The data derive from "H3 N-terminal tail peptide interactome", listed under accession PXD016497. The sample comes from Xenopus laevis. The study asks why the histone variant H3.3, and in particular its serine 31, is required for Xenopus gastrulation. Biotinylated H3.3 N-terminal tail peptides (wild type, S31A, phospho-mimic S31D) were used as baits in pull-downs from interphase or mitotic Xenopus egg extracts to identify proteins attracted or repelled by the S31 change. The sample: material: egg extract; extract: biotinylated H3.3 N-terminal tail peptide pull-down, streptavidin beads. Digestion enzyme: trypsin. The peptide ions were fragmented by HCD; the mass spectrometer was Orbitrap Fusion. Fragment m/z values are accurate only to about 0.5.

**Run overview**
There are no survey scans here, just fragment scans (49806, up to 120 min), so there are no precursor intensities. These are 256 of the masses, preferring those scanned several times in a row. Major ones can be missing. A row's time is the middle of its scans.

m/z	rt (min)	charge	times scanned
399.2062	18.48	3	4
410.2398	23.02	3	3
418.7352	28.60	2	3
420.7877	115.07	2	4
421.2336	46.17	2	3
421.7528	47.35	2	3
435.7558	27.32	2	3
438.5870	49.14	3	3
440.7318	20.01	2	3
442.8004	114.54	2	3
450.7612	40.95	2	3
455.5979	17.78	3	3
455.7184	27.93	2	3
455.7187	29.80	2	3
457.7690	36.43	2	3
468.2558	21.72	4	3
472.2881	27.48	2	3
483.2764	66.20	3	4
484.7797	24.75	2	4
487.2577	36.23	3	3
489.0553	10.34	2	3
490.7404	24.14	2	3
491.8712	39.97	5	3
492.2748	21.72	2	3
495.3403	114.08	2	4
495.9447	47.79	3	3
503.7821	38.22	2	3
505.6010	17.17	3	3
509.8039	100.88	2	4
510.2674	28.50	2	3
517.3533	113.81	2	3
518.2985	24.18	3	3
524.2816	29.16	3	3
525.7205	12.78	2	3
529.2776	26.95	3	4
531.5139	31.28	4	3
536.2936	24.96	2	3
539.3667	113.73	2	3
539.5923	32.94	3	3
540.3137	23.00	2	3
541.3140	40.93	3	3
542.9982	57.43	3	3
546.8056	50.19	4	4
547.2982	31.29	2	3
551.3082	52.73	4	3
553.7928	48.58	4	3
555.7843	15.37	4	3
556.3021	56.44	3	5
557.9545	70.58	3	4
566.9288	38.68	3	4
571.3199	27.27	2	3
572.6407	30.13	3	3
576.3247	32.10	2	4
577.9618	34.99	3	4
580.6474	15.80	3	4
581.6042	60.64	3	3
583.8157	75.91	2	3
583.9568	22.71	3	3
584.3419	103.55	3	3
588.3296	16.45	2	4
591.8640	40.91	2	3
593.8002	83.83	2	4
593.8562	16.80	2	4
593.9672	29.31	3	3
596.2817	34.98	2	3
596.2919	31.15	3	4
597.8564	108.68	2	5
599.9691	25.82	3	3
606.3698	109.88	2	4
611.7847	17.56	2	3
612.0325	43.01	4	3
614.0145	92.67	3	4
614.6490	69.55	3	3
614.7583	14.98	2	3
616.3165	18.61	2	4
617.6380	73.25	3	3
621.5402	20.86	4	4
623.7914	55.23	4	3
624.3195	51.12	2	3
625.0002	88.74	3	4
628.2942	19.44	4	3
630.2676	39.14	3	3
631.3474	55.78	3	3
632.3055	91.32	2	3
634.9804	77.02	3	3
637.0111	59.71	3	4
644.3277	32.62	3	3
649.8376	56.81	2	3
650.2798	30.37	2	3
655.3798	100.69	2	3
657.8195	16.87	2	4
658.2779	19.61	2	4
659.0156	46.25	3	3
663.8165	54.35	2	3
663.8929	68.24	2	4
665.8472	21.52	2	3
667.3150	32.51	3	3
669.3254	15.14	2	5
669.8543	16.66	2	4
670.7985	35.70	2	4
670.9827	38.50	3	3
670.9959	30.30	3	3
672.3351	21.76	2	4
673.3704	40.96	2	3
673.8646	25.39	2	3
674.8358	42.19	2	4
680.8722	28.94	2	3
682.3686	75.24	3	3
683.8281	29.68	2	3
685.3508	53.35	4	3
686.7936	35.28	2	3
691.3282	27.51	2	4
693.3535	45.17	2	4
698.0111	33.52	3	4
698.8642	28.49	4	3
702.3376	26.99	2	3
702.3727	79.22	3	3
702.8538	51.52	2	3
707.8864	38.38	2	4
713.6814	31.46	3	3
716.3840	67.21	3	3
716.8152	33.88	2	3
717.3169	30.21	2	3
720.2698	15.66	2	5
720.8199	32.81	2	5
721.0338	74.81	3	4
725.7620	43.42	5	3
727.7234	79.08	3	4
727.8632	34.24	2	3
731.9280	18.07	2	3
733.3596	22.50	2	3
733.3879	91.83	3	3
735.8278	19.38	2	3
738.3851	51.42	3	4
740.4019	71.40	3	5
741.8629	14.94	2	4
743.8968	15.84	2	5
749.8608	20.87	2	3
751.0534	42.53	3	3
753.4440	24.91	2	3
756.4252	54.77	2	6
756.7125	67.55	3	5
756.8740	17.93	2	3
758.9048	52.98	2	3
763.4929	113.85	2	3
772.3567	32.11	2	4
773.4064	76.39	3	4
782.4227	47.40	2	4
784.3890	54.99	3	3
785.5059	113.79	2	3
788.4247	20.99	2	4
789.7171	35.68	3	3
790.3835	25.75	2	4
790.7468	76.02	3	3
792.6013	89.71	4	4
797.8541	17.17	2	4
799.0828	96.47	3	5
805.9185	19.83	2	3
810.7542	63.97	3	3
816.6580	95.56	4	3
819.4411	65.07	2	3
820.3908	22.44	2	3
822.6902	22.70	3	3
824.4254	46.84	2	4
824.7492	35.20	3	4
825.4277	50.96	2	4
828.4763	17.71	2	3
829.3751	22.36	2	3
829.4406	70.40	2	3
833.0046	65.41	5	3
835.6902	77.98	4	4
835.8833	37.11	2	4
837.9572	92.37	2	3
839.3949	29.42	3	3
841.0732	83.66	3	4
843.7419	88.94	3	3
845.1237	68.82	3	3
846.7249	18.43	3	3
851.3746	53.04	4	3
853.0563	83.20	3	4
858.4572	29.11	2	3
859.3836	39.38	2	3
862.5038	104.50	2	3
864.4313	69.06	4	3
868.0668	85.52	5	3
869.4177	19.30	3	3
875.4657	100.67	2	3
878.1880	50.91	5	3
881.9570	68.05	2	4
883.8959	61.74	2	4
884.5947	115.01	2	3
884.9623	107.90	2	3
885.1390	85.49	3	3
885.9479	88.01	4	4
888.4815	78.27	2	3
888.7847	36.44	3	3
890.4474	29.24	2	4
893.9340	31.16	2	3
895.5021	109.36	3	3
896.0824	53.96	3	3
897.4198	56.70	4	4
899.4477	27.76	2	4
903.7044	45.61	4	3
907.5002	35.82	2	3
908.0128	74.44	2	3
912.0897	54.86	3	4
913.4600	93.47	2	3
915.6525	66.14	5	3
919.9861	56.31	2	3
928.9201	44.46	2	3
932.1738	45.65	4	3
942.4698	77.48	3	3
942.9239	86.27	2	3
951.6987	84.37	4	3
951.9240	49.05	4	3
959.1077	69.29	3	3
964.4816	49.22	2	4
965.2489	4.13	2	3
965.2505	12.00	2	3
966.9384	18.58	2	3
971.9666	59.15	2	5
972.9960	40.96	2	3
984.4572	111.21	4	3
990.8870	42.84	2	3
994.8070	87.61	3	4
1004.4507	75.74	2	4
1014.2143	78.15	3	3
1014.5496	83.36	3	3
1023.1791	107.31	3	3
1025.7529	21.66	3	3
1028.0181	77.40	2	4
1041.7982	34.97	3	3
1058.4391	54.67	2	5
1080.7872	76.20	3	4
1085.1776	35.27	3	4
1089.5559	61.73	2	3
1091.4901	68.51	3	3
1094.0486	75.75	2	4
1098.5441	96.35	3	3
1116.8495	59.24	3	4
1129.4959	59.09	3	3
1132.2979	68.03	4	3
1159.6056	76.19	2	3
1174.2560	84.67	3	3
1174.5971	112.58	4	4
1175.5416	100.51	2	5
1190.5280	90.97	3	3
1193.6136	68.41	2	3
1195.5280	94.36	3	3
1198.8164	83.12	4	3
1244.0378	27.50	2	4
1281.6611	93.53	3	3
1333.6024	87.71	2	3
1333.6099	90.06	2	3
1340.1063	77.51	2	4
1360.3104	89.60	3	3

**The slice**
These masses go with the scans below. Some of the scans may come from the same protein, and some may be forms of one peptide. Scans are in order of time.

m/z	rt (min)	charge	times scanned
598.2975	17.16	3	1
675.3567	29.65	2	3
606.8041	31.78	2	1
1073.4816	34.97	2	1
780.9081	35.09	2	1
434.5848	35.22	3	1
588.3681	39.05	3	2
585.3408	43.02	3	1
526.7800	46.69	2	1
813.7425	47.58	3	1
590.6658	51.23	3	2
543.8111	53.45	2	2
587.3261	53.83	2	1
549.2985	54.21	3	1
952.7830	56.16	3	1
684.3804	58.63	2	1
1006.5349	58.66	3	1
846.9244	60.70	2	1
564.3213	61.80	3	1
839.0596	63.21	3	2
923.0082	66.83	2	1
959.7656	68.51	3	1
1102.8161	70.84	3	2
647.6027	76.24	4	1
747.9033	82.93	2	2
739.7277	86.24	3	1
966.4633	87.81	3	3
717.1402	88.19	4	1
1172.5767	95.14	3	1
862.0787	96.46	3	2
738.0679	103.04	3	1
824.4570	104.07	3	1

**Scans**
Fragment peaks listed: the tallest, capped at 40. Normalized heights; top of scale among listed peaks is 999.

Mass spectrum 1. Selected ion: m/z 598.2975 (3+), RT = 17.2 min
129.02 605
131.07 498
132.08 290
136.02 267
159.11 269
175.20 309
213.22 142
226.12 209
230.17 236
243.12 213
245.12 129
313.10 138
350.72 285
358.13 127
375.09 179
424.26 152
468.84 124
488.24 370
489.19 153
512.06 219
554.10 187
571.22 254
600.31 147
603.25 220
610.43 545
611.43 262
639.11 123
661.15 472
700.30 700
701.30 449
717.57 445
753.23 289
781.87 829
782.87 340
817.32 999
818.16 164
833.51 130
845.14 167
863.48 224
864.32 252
Putative peptide: NQENNTTKYPDIISR 99%
Peak annotations: 700.30 = y6, 488.24 = y4, 175.20 = y1, 350.72 = y6++, 136.02 = Imm-Y, 863.48 = y7, 603.25 = y5, 243.12 = b2, 226.12 = b2-NH3, 375.09 = y3, 489.19 = y4 13C, 600.31 = b5, 245.12 = y2-NH3 or y4++, 358.13 = y3-NH3

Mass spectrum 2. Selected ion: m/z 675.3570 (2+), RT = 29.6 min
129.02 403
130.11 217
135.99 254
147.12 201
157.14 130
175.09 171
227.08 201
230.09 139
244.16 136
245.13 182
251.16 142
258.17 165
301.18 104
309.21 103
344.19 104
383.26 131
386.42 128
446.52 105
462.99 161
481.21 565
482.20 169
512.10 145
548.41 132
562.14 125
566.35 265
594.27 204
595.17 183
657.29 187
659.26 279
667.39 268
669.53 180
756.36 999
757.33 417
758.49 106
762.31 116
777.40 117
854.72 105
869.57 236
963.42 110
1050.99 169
Putative peptide: (ac)-TTVHIPPSAQEK 99%
Peak annotations: 756.36 = y7, 481.21 = b4, 757.33 = y7 13C, 129.02 = y1-H2O, 659.26 = y6, 566.35 = a5, 869.57 = y8, 594.27 = b5, 147.12 = y1, 227.08 = b2-H2O, 245.13 = b2, 482.20 = b4 13C, 258.17 = y2-H2O, 562.14 = y5, 344.19 = b3

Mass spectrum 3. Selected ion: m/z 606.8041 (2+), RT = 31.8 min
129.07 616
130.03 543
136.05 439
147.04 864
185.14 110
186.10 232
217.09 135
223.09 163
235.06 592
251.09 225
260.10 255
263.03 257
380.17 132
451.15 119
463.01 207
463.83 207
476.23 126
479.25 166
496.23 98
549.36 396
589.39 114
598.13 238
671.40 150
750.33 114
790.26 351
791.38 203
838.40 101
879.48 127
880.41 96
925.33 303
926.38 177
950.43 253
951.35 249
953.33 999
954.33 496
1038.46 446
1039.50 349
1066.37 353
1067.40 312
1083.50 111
Putative peptide: DFAERNGYIK 99%
Peak annotations: 953.33 = b8, 147.04 = y1, 129.07 = y1-H2O, 235.06 = a2, 954.33 = b8 13C, 136.05 = Imm-Y, 549.36 = y9++, 1066.37 = b9, 790.26 = b7, 263.03 = b2, 260.10 = y2, 950.43 = y8, 463.01 = b4, 791.38 = b7 13C, 879.48 = y7, 750.33 = y6

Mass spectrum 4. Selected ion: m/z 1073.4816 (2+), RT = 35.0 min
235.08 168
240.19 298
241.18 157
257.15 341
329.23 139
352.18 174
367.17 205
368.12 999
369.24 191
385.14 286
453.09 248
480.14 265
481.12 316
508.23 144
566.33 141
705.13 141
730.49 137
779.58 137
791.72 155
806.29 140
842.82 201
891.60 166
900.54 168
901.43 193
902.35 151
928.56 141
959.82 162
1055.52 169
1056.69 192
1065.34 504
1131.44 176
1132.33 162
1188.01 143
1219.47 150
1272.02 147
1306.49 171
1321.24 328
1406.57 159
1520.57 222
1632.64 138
Putative peptide: QQQIQNTSSTEKAEEDFY 90%
Peak annotations: 368.12 = b3-NH3, 1065.34 = precursor-NH3++, 257.15 = b2, 481.12 = b4-NH3, 240.19 = b2-NH3, 385.14 = b3, 480.14 = b4-H2O, 1520.57 = y13, 367.17 = b3-H2O, 901.43 = y7, 369.24 = b3-NH3 13C, 1131.44 = y9, 900.54 = a8 or b16-H2O++, 1406.57 = y12, 928.56 = b8, 566.33 = y9++, 329.23 = y2

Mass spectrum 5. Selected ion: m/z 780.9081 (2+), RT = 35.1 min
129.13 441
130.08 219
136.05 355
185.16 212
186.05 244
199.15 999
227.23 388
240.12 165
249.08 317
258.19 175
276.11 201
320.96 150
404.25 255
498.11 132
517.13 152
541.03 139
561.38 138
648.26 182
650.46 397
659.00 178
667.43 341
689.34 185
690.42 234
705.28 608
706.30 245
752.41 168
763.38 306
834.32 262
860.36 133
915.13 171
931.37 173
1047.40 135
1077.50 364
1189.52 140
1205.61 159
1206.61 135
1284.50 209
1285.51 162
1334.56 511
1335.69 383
Putative peptide: IIEQNEWMIKEK 99%
Peak annotations: 199.15 = a2, 1334.56 = y10, 129.13 = y1-H2O, 227.23 = b2, 1335.69 = y10 13C, 1077.50 = y8, 834.32 = y6, 404.25 = y3, 276.11 = y2, 648.26 = y5, 659.00 = y10-H2O++, 258.19 = y2-H2O, 1205.61 = y9, 1206.61 = y9 13C

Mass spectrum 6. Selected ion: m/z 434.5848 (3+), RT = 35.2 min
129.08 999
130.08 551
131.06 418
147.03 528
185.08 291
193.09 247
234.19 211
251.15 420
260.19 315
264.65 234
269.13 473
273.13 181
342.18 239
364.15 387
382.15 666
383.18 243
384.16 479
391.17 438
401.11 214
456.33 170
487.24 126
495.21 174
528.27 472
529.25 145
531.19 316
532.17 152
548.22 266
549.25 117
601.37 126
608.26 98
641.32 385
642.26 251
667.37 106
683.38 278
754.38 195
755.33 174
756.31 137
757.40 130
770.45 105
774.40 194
Putative peptide: KSANFLLHMLK 99%
Peak annotations: 129.08 = y1-H2O, 147.03 = y1, 384.16 = b4-NH3, 269.13 = b3-H2O, 528.27 = y4, 391.17 = y3, 641.32 = y5, 260.19 = y2, 548.22 = b5, 264.65 = y4++, 401.11 = b4, 754.38 = y6, 774.40 = b7, 456.33 = b8++, 529.25 = y4 13C, 549.25 = b5 13C

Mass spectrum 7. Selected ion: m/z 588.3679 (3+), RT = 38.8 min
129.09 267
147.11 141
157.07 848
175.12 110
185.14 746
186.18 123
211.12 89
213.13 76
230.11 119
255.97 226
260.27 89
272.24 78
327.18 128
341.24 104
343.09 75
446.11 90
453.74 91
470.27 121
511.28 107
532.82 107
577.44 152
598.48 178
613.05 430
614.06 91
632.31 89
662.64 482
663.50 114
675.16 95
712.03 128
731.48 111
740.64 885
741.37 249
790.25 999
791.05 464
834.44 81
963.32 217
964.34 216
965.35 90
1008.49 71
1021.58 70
Putative peptide: AIVGVVAGGGRIDKPILK 99%
Peak annotations: 790.25 = y16++, 740.64 = y15++, 157.07 = a2, 185.14 = b2, 662.64 = y13++, 613.05 = y12++, 129.09 = y1-H2O, 598.48 = y5, 577.44 = y11++, 147.11 = y1, 712.03 = y14++, 470.27 = y4, 731.48 = y15-H2O++, 511.28 = y9-H2O++ or a6, 341.24 = b4, 260.27 = y2, 1021.58 = y9-H2O

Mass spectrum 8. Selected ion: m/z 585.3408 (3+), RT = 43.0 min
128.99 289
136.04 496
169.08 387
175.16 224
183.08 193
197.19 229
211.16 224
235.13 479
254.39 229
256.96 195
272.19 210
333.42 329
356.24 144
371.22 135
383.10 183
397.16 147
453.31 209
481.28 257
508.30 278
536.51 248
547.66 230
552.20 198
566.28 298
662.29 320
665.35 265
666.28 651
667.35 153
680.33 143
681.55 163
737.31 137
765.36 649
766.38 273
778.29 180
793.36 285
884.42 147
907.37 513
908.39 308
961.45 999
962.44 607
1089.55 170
Putative peptide: IPVGAQVQPVVSAHVPR 99%
Peak annotations: 961.45 = y9, 666.28 = y6, 765.36 = y7, 962.44 = y9 13C, 333.42 = b7++ or y6++, 566.28 = b6, 793.36 = b8, 508.30 = y4, 766.38 = y7 13C, 665.35 = b7, 481.28 = y9++, 547.66 = y16+++, 175.16 = y1, 211.16 = b2, 272.19 = y2, 183.08 = a2, 383.10 = y7++, 1089.55 = y10, 667.35 = y6 13C, 397.16 = b8++ or y11+++, 371.22 = y3

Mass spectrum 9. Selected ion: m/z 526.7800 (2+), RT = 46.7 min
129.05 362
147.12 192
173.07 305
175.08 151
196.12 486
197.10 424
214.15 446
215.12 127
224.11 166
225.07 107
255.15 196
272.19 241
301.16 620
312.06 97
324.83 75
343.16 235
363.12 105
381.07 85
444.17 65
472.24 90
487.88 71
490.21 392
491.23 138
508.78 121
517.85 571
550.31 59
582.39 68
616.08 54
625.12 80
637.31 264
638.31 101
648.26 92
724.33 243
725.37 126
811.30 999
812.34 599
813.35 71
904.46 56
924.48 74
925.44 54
Putative peptide: QISSFFAPR 99%
Peak annotations: 811.30 = y7, 301.16 = a3, 812.34 = y7 13C, 517.85 = precursor-H2O++, 214.15 = a2, 490.21 = y4, 637.31 = y5, 724.33 = y6, 272.19 = y2, 343.16 = y3, 255.15 = y2-NH3, 224.11 = b2-H2O, 175.08 = y1, 491.23 = y4 13C, 725.37 = y6 13C, 363.12 = y6++, 638.31 = y5 13C, 312.06 = b3-NH3, 472.24 = y4-H2O, 924.48 = y8, 925.44 = y8 13C

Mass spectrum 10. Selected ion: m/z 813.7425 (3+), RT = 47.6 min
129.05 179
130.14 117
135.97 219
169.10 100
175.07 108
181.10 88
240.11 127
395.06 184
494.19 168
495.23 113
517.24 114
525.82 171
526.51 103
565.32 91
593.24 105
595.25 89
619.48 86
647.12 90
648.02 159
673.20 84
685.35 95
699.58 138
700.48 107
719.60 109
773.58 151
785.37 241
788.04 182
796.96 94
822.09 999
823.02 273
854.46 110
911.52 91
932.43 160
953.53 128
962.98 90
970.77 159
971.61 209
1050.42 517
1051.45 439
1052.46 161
Putative peptide: ISYQSSMPPAEVVPVTNGHNGVR 90%
Peak annotations: 822.09 = y16++, 1050.42 = y10, 1051.45 = y10 13C, 135.97 = Imm-Y, 525.82 = y10++, 773.58 = y15++, 953.53 = y9, 854.46 = y8, 175.07 = y1, 565.32 = y5-NH3

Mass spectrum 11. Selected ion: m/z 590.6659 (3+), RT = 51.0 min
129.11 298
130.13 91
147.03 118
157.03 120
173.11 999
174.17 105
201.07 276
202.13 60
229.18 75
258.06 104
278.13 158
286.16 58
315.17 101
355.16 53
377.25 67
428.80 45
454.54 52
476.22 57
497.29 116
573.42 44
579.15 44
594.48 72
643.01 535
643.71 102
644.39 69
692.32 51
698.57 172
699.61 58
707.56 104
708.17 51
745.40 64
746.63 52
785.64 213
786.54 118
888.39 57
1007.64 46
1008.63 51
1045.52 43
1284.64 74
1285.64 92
Putative peptide: TVGVEPAADGKGVIVVMK 99%
Peak annotations: 173.11 = a2, 643.01 = y13++, 129.11 = y1-H2O, 201.07 = b2, 785.64 = y16++, 698.57 = y14-H2O++, 278.13 = y2, 147.03 = y1, 707.56 = y14++, 258.06 = b3, 1284.64 = y13, 594.48 = y12++, 377.25 = y3, 745.40 = y7, 476.22 = y4, 1045.52 = y10

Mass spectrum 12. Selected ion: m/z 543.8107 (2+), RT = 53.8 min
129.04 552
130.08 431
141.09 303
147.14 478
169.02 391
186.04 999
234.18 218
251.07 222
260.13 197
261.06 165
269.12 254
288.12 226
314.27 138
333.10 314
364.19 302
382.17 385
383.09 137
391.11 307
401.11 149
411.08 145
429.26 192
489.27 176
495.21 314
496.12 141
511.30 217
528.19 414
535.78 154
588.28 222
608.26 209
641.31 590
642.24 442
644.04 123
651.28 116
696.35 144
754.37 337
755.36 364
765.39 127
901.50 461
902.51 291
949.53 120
Against scan 6, the neutral mass is about 215.13 Da lighter. The peaks in common include that scan's y1, y2, y3, y4, y5 and y6. Moved by the same mass: that scan's b4 to 186.04 (b2 here), b5 to 333.10 (b3 here).
Putative peptide: ANFLLHMLK 99%
Peak annotations: 186.04 = b2, 641.31 = y5, 129.04 = y1-H2O, 147.14 = y1, 901.50 = y7, 528.19 = y4, 169.02 = b2-NH3, 754.37 = y6, 333.10 = b3, 391.11 = y3, 902.51 = y7 13C, 511.30 = y4-NH3, 260.13 = y2, 429.26 = b4-NH3, 535.78 = precursor-NH3++, 696.35 = b6

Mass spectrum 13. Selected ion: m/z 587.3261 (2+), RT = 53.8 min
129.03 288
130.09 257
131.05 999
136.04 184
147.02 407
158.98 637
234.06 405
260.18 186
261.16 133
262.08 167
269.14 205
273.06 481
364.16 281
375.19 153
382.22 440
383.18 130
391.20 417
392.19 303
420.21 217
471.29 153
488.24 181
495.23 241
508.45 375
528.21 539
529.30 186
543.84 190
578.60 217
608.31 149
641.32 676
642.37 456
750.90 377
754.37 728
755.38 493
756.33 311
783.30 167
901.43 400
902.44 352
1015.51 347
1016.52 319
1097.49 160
Against scan 12, the neutral mass is about 87.03 Da heavier. Shared peaks include that scan's y1, y2, y3, y4, y5, y6 and y7. Moved by the same mass: scan 12's b2 to 273.06 (b3 here), b3 to 420.21 (b4 here), b6 to 783.30 (b7 here).
Putative peptide: SANFLLHMLK 99%
Peak annotations: 131.05 = a2, 754.37 = y6, 641.32 = y5, 158.98 = b2, 528.21 = y4, 273.06 = b3, 391.20 = y3, 147.02 = y1, 901.43 = y7, 508.45 = y8++, 1015.51 = y8, 129.03 = y1-H2O, 420.21 = b4, 543.84 = y9++, 529.30 = y4 13C, 260.18 = y2, 783.30 = b7

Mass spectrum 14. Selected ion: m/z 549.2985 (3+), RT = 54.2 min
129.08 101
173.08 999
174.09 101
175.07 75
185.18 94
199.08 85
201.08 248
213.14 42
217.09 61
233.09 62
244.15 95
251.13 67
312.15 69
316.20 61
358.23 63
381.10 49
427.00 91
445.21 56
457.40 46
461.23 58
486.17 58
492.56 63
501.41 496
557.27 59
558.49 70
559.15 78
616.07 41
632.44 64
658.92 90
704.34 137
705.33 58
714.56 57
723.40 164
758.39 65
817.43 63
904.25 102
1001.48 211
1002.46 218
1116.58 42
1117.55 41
Putative peptide: SLESLDPSLFAKNPK 99%
Peak annotations: 173.08 = a2, 501.41 = y9++, 201.08 = b2, 1001.48 = y9, 723.40 = y13++, 704.34 = y6, 129.08 = y1-H2O, 244.15 = y2, 658.92 = y12++, 312.15 = b3-H2O, 358.23 = y3, 817.43 = y7, 557.27 = y5, 705.33 = y6 13C, 486.17 = y4, 1116.58 = y10

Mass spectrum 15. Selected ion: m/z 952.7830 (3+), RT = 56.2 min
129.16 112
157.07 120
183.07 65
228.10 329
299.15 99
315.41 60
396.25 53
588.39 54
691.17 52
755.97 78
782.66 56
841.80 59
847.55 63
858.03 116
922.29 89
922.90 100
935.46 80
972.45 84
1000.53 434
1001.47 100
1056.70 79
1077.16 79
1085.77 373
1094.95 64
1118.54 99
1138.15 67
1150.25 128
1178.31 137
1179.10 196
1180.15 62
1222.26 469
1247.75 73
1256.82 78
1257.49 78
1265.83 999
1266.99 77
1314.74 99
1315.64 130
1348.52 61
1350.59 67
Putative peptide: VGAVSSGEGLGVEGGETSETNFDAFRQR 90%
Peak annotations: 1265.83 = y24++, 1222.26 = y23++, 1000.53 = y18++, 1085.77 = y20++, 228.10 = b3, 1178.31 = y22++, 1150.25 = y21++, 157.07 = b2, 858.03 = y15++, 129.16 = a2, 922.90 = y16++, 299.15 = a4, 1350.59 = y26++, 588.39 = y4-H2O, 396.25 = b5-H2O

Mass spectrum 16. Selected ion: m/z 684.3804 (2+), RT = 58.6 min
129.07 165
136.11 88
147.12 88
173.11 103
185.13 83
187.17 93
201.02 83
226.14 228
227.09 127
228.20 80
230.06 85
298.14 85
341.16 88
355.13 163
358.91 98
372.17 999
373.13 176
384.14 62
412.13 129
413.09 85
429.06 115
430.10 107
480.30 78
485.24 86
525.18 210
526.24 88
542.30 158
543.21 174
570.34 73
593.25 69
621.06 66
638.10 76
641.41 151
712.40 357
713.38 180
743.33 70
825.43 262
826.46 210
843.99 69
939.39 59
Putative peptide: EADNLIAVGIPQK 99%
Peak annotations: 372.17 = y3, 712.40 = y7, 825.43 = y8, 525.18 = b5-H2O, 713.38 = y7 13C, 373.13 = y3 13C, 543.21 = b5, 129.07 = y1-H2O, 355.13 = y3-NH3, 542.30 = y5, 641.41 = y6, 412.13 = b4-H2O, 430.10 = b4, 173.11 = a2, 147.12 = y1, 485.24 = y4, 298.14 = b3-H2O, 201.02 = b2

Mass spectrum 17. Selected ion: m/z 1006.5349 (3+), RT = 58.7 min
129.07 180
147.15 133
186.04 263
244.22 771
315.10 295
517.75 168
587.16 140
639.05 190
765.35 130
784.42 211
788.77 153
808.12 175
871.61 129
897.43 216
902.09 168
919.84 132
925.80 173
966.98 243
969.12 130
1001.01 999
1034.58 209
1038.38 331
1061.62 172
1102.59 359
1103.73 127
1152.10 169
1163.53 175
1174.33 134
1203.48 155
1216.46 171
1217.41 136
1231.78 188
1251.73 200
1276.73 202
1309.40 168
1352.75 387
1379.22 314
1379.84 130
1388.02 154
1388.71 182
Putative peptide: NAESNAEVKGLDVDSLVIEHIQVNKAPK 99%
Peak annotations: 244.22 = y2, 1102.59 = y20++, 1038.38 = y19++, 315.10 = b3 or y3, 186.04 = b2, 897.43 = y8, 784.42 = y7, 1034.58 = y9, 1276.73 = y11, 1251.73 = y23++, 639.05 = y11++, 129.07 = y1-H2O, 1163.53 = y10, 925.80 = b26+++, 1216.46 = y22++, 1152.10 = y21++, 902.09 = y25+++ or b25+++, 517.75 = y9++, 1388.02 = b26++, 788.77 = y14++, 587.16 = b6, 147.15 = y1, 765.35 = b15++, 871.61 = b17++

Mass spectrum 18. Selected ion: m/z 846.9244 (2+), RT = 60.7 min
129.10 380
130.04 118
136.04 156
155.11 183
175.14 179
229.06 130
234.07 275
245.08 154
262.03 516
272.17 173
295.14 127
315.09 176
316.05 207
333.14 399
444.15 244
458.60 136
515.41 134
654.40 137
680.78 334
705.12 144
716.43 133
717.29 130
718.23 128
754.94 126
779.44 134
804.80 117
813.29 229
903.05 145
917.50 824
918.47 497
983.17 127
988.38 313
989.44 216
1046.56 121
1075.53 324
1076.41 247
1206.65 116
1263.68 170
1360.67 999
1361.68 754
Putative peptide: NFAPGMSAPSSISLGTR 99%
Peak annotations: 1360.67 = y14, 917.50 = y9, 1361.68 = y14 13C, 262.03 = b2, 918.47 = y9 13C, 333.14 = y3 or b3, 680.78 = y14++, 1075.53 = y11, 988.38 = y10, 234.07 = a2, 1076.41 = y11 13C, 989.44 = y10 13C, 316.05 = b3-NH3 or y3-NH3, 175.14 = y1, 315.09 = b3-H2O, 1263.68 = y13, 245.08 = b2-NH3, 716.43 = y7-NH3 or y15++, 1206.65 = y12

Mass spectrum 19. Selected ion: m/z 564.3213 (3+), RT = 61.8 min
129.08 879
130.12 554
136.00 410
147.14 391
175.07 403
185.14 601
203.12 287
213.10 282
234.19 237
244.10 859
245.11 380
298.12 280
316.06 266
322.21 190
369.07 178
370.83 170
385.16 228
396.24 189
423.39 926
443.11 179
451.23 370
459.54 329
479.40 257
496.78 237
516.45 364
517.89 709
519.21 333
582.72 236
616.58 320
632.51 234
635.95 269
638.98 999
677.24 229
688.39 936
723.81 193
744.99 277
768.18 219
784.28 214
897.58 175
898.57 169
Compared with scan 17, the neutral mass is about 1326.64 Da lighter. Recurring here: scan 17's y1, y2, y7, y8, y9++ and y11++.
Putative peptide: DSLVIEHIQVNKAPK 99%
Peak annotations: 638.98 = y11++, 688.39 = y12++, 129.08 = y1-H2O, 244.10 = y2, 517.89 = y9++, 185.14 = b2-H2O, 175.07 = a2, 147.14 = y1, 459.54 = y12+++ or b12+++, 203.12 = b2, 298.12 = b3-H2O or y3-NH3, 744.99 = y13++, 316.06 = b3, 582.72 = y10++, 784.28 = y7, 443.11 = y4, 897.58 = y8

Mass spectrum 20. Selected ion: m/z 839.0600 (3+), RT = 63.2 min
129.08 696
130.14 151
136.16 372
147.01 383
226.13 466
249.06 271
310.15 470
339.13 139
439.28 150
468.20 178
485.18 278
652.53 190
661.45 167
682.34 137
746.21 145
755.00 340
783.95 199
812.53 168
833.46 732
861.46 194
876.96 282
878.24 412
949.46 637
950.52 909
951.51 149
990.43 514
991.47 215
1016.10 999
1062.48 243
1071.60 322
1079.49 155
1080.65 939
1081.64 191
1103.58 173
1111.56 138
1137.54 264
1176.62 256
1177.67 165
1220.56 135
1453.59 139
Putative peptide: (ac)-ANKEMFEDTVEERVINEEYK 99%
Peak annotations: 1016.10 = y16++, 1080.65 = y17++, 950.52 = y15++, 129.08 = y1-H2O, 990.43 = b8-NH3, 310.15 = y2, 147.01 = y1, 136.16 = Imm-Y, 755.00 = y12++, 1071.60 = y17-H2O++, 876.96 = y14++, 485.18 = b4, 991.47 = b8-NH3 13C, 468.20 = b4-NH3, 1103.58 = b18++, 812.53 = y13++, 439.28 = y3, 746.21 = b6-NH3 or y12-H2O++, 339.13 = b3-NH3, 682.34 = y5

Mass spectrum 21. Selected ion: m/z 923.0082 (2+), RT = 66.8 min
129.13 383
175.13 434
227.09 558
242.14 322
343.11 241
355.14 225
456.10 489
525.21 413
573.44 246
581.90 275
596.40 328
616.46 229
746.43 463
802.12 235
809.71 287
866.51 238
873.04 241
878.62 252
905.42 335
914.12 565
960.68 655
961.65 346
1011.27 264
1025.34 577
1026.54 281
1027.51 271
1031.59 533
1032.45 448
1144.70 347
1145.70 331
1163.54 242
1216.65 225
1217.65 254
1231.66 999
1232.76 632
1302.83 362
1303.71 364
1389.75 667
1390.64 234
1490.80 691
Putative peptide: (ac)-ALQTSASLATLQTVKDR 99%
Peak annotations: 1231.66 = y11, 1490.80 = y14, 1389.75 = y13, 960.68 = y8, 1232.76 = y11 13C, 914.12 = precursor-H2O++, 227.09 = b2, 1031.59 = y9, 746.43 = y6, 175.13 = y1, 525.21 = b5-H2O, 1303.71 = y12 13C, 1302.83 = y12, 1144.70 = y10, 961.65 = y8 13C, 596.40 = b6-H2O, 866.51 = y16++, 1390.64 = y13 13C, 616.46 = y11++, 355.14 = b3

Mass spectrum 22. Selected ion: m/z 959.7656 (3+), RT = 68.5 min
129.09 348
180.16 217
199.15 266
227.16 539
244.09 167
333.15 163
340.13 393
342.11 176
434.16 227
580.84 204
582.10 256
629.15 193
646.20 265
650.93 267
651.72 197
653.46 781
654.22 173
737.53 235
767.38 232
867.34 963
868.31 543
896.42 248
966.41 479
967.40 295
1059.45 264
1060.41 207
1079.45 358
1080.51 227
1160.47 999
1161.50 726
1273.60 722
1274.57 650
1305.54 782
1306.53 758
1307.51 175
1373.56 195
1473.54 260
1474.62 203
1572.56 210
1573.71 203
Putative peptide: ASKPEDIEEEDDDVPELVGNFDEASK 60%
Peak annotations: 867.34 = y8, 1305.54 = y12, 653.46 = y12++, 1306.53 = y12 13C, 868.31 = y8 13C, 966.41 = y9, 1079.45 = y10, 129.09 = y1-H2O, 967.40 = y9 13C, 1473.54 = b13, 737.53 = b13++, 1080.51 = y10 13C, 434.16 = y4, 1572.56 = b14, 1573.71 = b14 13C, 1474.62 = b13 13C

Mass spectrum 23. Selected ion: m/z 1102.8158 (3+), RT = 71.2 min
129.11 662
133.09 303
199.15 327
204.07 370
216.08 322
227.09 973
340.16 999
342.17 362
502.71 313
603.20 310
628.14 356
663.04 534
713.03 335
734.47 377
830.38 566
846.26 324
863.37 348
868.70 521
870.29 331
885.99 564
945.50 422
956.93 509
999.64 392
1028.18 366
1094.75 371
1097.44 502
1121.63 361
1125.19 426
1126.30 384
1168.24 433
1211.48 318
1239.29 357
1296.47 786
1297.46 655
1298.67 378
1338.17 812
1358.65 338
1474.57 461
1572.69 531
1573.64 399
Putative peptide: ASKPEDIEEEDDDVPELVGNFDEASKN(deam)EAN 85%
Peak annotations: 1296.47 = y12, 1297.46 = y12 13C, 663.04 = y6, 1572.69 = b14, 1125.19 = y10, 1573.64 = b14 13C, 1126.30 = y10 13C, 734.47 = y7, 204.07 = y2, 1239.29 = y11, 628.14 = b6, 863.37 = y8, 1358.65 = b12, 870.29 = b8, 133.09 = y1

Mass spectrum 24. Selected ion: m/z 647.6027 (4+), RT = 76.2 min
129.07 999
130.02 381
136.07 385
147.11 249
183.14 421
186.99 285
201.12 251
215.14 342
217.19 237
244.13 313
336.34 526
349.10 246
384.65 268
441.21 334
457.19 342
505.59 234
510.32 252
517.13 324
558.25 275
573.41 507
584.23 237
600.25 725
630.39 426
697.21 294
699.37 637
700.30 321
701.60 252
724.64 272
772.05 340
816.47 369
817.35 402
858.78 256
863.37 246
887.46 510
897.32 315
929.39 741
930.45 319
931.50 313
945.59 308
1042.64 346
Putative peptide: LEKNDVPITEDQYLLDALELKK 99%
Peak annotations: 129.07 = y1-H2O, 600.25 = b5, 699.37 = b6, 630.39 = y5, 136.07 = Imm-Y, 816.47 = y7, 1042.64 = y9, 215.14 = a2, 700.30 = b6 13C, 724.64 = y12++, 701.60 = y6 or y18+++, 147.11 = y1, 505.59 = b9++

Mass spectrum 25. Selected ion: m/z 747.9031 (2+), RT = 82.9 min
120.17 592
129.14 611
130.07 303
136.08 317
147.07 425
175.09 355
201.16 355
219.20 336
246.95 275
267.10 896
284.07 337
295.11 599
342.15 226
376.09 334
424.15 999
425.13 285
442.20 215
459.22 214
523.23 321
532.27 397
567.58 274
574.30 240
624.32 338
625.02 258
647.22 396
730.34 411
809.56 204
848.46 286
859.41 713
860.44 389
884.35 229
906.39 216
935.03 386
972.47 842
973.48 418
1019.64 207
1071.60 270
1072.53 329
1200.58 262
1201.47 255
Putative peptide: FFEVILVDTFHK 99%
Peak annotations: 424.15 = b3, 267.10 = a2, 972.47 = y8, 859.41 = y7, 129.14 = y1-H2O, 295.11 = b2, 147.07 = y1, 973.48 = y8 13C, 532.27 = y4, 647.22 = y5, 860.44 = y7 13C, 284.07 = y2, 523.23 = b4, 848.46 = b7, 425.13 = b3 13C, 1071.60 = y9, 1200.58 = y10

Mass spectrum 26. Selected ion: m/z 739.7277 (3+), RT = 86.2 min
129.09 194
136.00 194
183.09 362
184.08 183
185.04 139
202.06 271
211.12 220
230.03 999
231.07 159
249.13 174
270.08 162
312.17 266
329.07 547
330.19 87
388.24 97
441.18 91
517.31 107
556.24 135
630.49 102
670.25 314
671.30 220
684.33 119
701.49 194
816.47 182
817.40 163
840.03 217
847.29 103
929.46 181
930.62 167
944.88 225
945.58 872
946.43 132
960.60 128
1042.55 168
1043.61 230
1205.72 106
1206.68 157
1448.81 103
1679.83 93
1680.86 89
Relative to scan 24, this peptide measures about 370.22 Da lighter. The peaks in common include that scan's y7 and y9. Shifted by that mass: scan 24's b5 to 230.03 (b2 here), b6 to 329.07 (b3 here).
Putative peptide: NDVPITEDQYLLDALELKK 99%
Peak annotations: 230.03 = b2, 329.07 = b3, 202.06 = a2, 944.88 = y16++, 840.03 = y14++, 701.49 = y6 or b12++, 136.00 = Imm-Y, 129.09 = y1-H2O, 816.47 = y7, 929.46 = y8, 1042.55 = y9, 270.08 = b5++, 684.33 = y6-NH3, 517.31 = y4, 1205.72 = y10, 1448.81 = y12, 630.49 = y5 or y16+++, 388.24 = y3

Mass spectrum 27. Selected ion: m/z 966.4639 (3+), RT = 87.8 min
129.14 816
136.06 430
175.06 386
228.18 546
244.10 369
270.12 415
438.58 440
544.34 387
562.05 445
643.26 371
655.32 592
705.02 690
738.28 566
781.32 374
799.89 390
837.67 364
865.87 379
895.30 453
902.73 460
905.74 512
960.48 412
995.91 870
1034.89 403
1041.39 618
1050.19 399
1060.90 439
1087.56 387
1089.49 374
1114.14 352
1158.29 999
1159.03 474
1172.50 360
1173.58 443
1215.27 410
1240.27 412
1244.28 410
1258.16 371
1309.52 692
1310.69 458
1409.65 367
Putative peptide: no peptide assigned

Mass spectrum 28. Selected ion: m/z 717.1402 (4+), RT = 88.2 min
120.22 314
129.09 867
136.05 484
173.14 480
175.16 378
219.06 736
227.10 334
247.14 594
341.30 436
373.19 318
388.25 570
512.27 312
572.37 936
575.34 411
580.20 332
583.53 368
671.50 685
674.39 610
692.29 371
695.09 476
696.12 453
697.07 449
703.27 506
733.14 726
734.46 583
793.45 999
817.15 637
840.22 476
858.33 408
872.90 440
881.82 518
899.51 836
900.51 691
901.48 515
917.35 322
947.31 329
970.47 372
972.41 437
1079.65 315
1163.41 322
Putative peptide: VFTASSVPTENHITPGQSIDLVALLQK 90%
Peak annotations: 572.37 = y5, 129.09 = y1-H2O, 899.51 = y8, 219.06 = a2, 671.50 = y6, 674.39 = b7-H2O, 247.14 = b2, 388.25 = y3, 840.22 = y24+++, 692.29 = b7 or b13++, 120.22 = Imm-F

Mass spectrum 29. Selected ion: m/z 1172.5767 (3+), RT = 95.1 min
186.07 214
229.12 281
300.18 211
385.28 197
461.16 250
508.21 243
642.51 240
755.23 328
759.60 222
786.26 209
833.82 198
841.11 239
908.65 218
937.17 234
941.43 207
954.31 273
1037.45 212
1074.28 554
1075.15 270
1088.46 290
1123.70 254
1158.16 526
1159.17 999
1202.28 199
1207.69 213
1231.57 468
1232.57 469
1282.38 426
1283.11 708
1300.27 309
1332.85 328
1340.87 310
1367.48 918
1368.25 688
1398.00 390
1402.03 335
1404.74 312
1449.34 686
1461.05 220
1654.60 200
Putative peptide: LPMDYYGITFPAPATLTGRDGGLASNPYSGDVAK 60%
Peak annotations: 1367.48 = y28++, 1074.28 = y22++, 1158.16 = y24++, 1231.57 = y25++, 1282.38 = y26++, 1340.87 = b26++, 229.12 = b4++, 1037.45 = y10, 300.18 = y3-NH3

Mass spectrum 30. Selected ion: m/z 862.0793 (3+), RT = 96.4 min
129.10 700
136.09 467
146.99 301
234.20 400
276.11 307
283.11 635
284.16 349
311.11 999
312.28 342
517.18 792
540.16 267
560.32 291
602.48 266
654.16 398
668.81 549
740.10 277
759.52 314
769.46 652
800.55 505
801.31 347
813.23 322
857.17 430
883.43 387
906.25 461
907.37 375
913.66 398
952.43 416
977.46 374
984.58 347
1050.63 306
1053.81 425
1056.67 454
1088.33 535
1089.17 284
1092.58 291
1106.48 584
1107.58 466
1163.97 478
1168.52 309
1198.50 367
Putative peptide: FYVPPTQDDGGDSVEAFAQNVLSK 90%
Peak annotations: 311.11 = b2, 129.10 = y1-H2O, 283.11 = a2, 1106.48 = y10, 1088.33 = y21++, 136.09 = Imm-Y, 1107.58 = y10 13C, 234.20 = y2, 913.66 = b17++, 977.46 = y9, 759.52 = y7, 146.99 = y1, 560.32 = y5, 740.10 = b14++

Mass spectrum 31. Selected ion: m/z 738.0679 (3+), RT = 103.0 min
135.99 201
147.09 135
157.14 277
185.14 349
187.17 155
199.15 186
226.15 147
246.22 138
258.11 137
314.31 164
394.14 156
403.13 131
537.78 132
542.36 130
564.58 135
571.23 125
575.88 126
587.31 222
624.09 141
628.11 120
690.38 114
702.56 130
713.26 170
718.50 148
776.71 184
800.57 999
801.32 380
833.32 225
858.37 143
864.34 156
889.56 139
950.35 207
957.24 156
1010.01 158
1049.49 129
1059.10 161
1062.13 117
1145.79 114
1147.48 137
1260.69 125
Putative peptide: ALESLVPELDEIDRLSWVK 90%
Peak annotations: 800.57 = y13++, 185.14 = b2, 157.14 = a2, 950.35 = y16++, 713.26 = b13++, 314.31 = b3, 246.22 = y2, 564.58 = y9-H2O++, 147.09 = y1, 1049.49 = b10-H2O, 1260.69 = y10, 1062.13 = y18-H2O++, 1145.79 = y9

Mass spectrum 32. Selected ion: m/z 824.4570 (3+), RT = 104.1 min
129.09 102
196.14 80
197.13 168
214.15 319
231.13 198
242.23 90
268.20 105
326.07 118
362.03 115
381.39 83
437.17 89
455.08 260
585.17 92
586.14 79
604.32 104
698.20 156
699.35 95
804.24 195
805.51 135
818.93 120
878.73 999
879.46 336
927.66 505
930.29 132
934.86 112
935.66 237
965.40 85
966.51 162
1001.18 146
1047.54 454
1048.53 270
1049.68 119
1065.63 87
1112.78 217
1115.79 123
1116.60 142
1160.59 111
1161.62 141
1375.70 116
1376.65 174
Putative peptide: QITEMLPGILSQLGADSLTSLRK 90%
Peak annotations: 878.73 = y17++, 1047.54 = y10, 214.15 = a2, 1048.53 = y10 13C, 455.08 = b4-NH3, 804.24 = y7, 966.51 = b9-NH3, 698.20 = b6-H2O, 1115.79 = y21++, 326.07 = b3-NH3, 1375.70 = y13, 934.86 = y18++ or b18++, 1160.59 = y11, 604.32 = y5, 129.09 = y1-H2O, 585.17 = b5-H2O, 242.23 = b2, 965.40 = b9-H2O

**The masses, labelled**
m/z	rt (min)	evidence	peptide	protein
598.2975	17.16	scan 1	NQENNTTKYPDIISR	lig1
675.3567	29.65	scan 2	(ac)-TTVHIPPSAQEK	psme1.S
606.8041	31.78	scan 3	DFAERNGYIK	rpl8
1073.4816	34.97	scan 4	QQQIQNTSSTEKAEEDFY	lig1
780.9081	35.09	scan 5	IIEQNEWMIKEK	LOC100037176 protein (A2VD69)
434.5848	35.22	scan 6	KSANFLLHMLK	rpl17.L
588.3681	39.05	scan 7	AIVGVVAGGGRIDKPILK	rpl8
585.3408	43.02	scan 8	IPVGAQVQPVVSAHVPR	Starch-binding domain-containing protein 1 (A0A974E027)
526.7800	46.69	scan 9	QISSFFAPR	lig1
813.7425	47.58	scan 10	ISYQSSMPPAEVVPVTNGHNGVR	UBA domain-containing protein (A0A974BQT3)
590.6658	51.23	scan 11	TVGVEPAADGKGVIVVMK	Large ribosomal subunit protein eL28 (A0A974CGN8)
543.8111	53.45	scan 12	ANFLLHMLK	rpl17.L
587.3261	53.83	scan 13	SANFLLHMLK	rpl17.L
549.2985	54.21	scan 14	SLESLDPSLFAKNPK	sf3a3.S
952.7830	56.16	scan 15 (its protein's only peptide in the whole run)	VGAVSSGEGLGVEGGETSETNFDAFRQR	sugp2.L (rests on one peptide)
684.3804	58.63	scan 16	EADNLIAVGIPQK	psme1.S
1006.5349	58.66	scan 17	NAESNAEVKGLDVDSLVIEHIQVNKAPK	rpl17.L
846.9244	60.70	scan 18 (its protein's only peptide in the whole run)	NFAPGMSAPSSISLGTR	sas6 (rests on one peptide)
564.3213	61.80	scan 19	DSLVIEHIQVNKAPK	rpl17.L
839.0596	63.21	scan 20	(ac)-ANKEMFEDTVEERVINEEYK	rbbp7
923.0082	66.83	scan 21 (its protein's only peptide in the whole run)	(ac)-ALQTSASLATLQTVKDR	sgo2.L (rests on one peptide)
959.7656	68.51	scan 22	ASKPEDIEEEDDDVPELVGNFDEASK (uncertain)	btf3l4, if the peptide is right
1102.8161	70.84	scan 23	ASKPEDIEEEDDDVPELVGNFDEASKN(deam)EAN	btf3l4
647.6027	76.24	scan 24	LEKNDVPITEDQYLLDALELKK	LOC100037176 protein (A2VD69)
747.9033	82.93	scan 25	FFEVILVDTFHK	a variant or close relative of rpl15.S
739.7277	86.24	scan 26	NDVPITEDQYLLDALELKK	LOC100037176 protein (A2VD69)
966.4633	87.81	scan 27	no label	-
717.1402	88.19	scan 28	VFTASSVPTENHITPGQSIDLVALLQK	UBA domain-containing protein (A0A974BQT3)
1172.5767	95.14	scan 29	LPMDYYGITFPAPATLTGRDGGLASNPYSGDVAK (uncertain)	UBA domain-containing protein (A0A974BQT3), if the peptide is right
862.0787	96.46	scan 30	FYVPPTQDDGGDSVEAFAQNVLSK	ssrp1
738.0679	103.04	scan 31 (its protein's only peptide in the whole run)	ALESLVPELDEIDRLSWVK	arhgap35 (rests on one peptide)
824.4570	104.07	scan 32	QITEMLPGILSQLGADSLTSLRK	btf3l4

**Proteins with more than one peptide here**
- Scans 1, 4 and 9: 3 peptides of DNA ligase 1 (lig1, P51892). These scans cover residues 360-368, 743-757 and 1053-1070 of its 1070 residues.
- Scans 2 and 16: 2 peptides of Proteasome activator complex subunit 1 (psme1.S, Q6GP09). These scans cover residues 2-13 and 24-36 of its 244 residues.
- Scans 3 and 7: 2 peptides of Large ribosomal subunit protein uL2 (rpl8, P41116). These scans cover residues 33-42 and 164-181 of its 257 residues.
- Scans 5, 24 and 26: 3 peptides of LOC100037176 protein (LOC100037176, A2VD69). These scans cover residues 185-206 and 540-551 of its 611 residues.
- Scans 6, 12, 13, 17 and 19: 5 peptides of Large ribosomal subunit protein uL22 (rpl17.L, Q7ZY53). These scans cover residues 89-127 of its 187 residues.
- Scans 10 and 28: 2 peptides of UBA domain-containing protein (XELAEV_18000138mg, A0A974BQT3). These scans cover residues 326-352 and 672-694 of its 1184 residues. Scan 29 may belong here too.
- Scans 23 and 32: 2 peptides of Transcription factor BTF3 homolog 4 (btf3l4, Q4KLF5). These scans cover residues 93-115 and 129-158 of its 158 residues. Scan 22 may belong here too.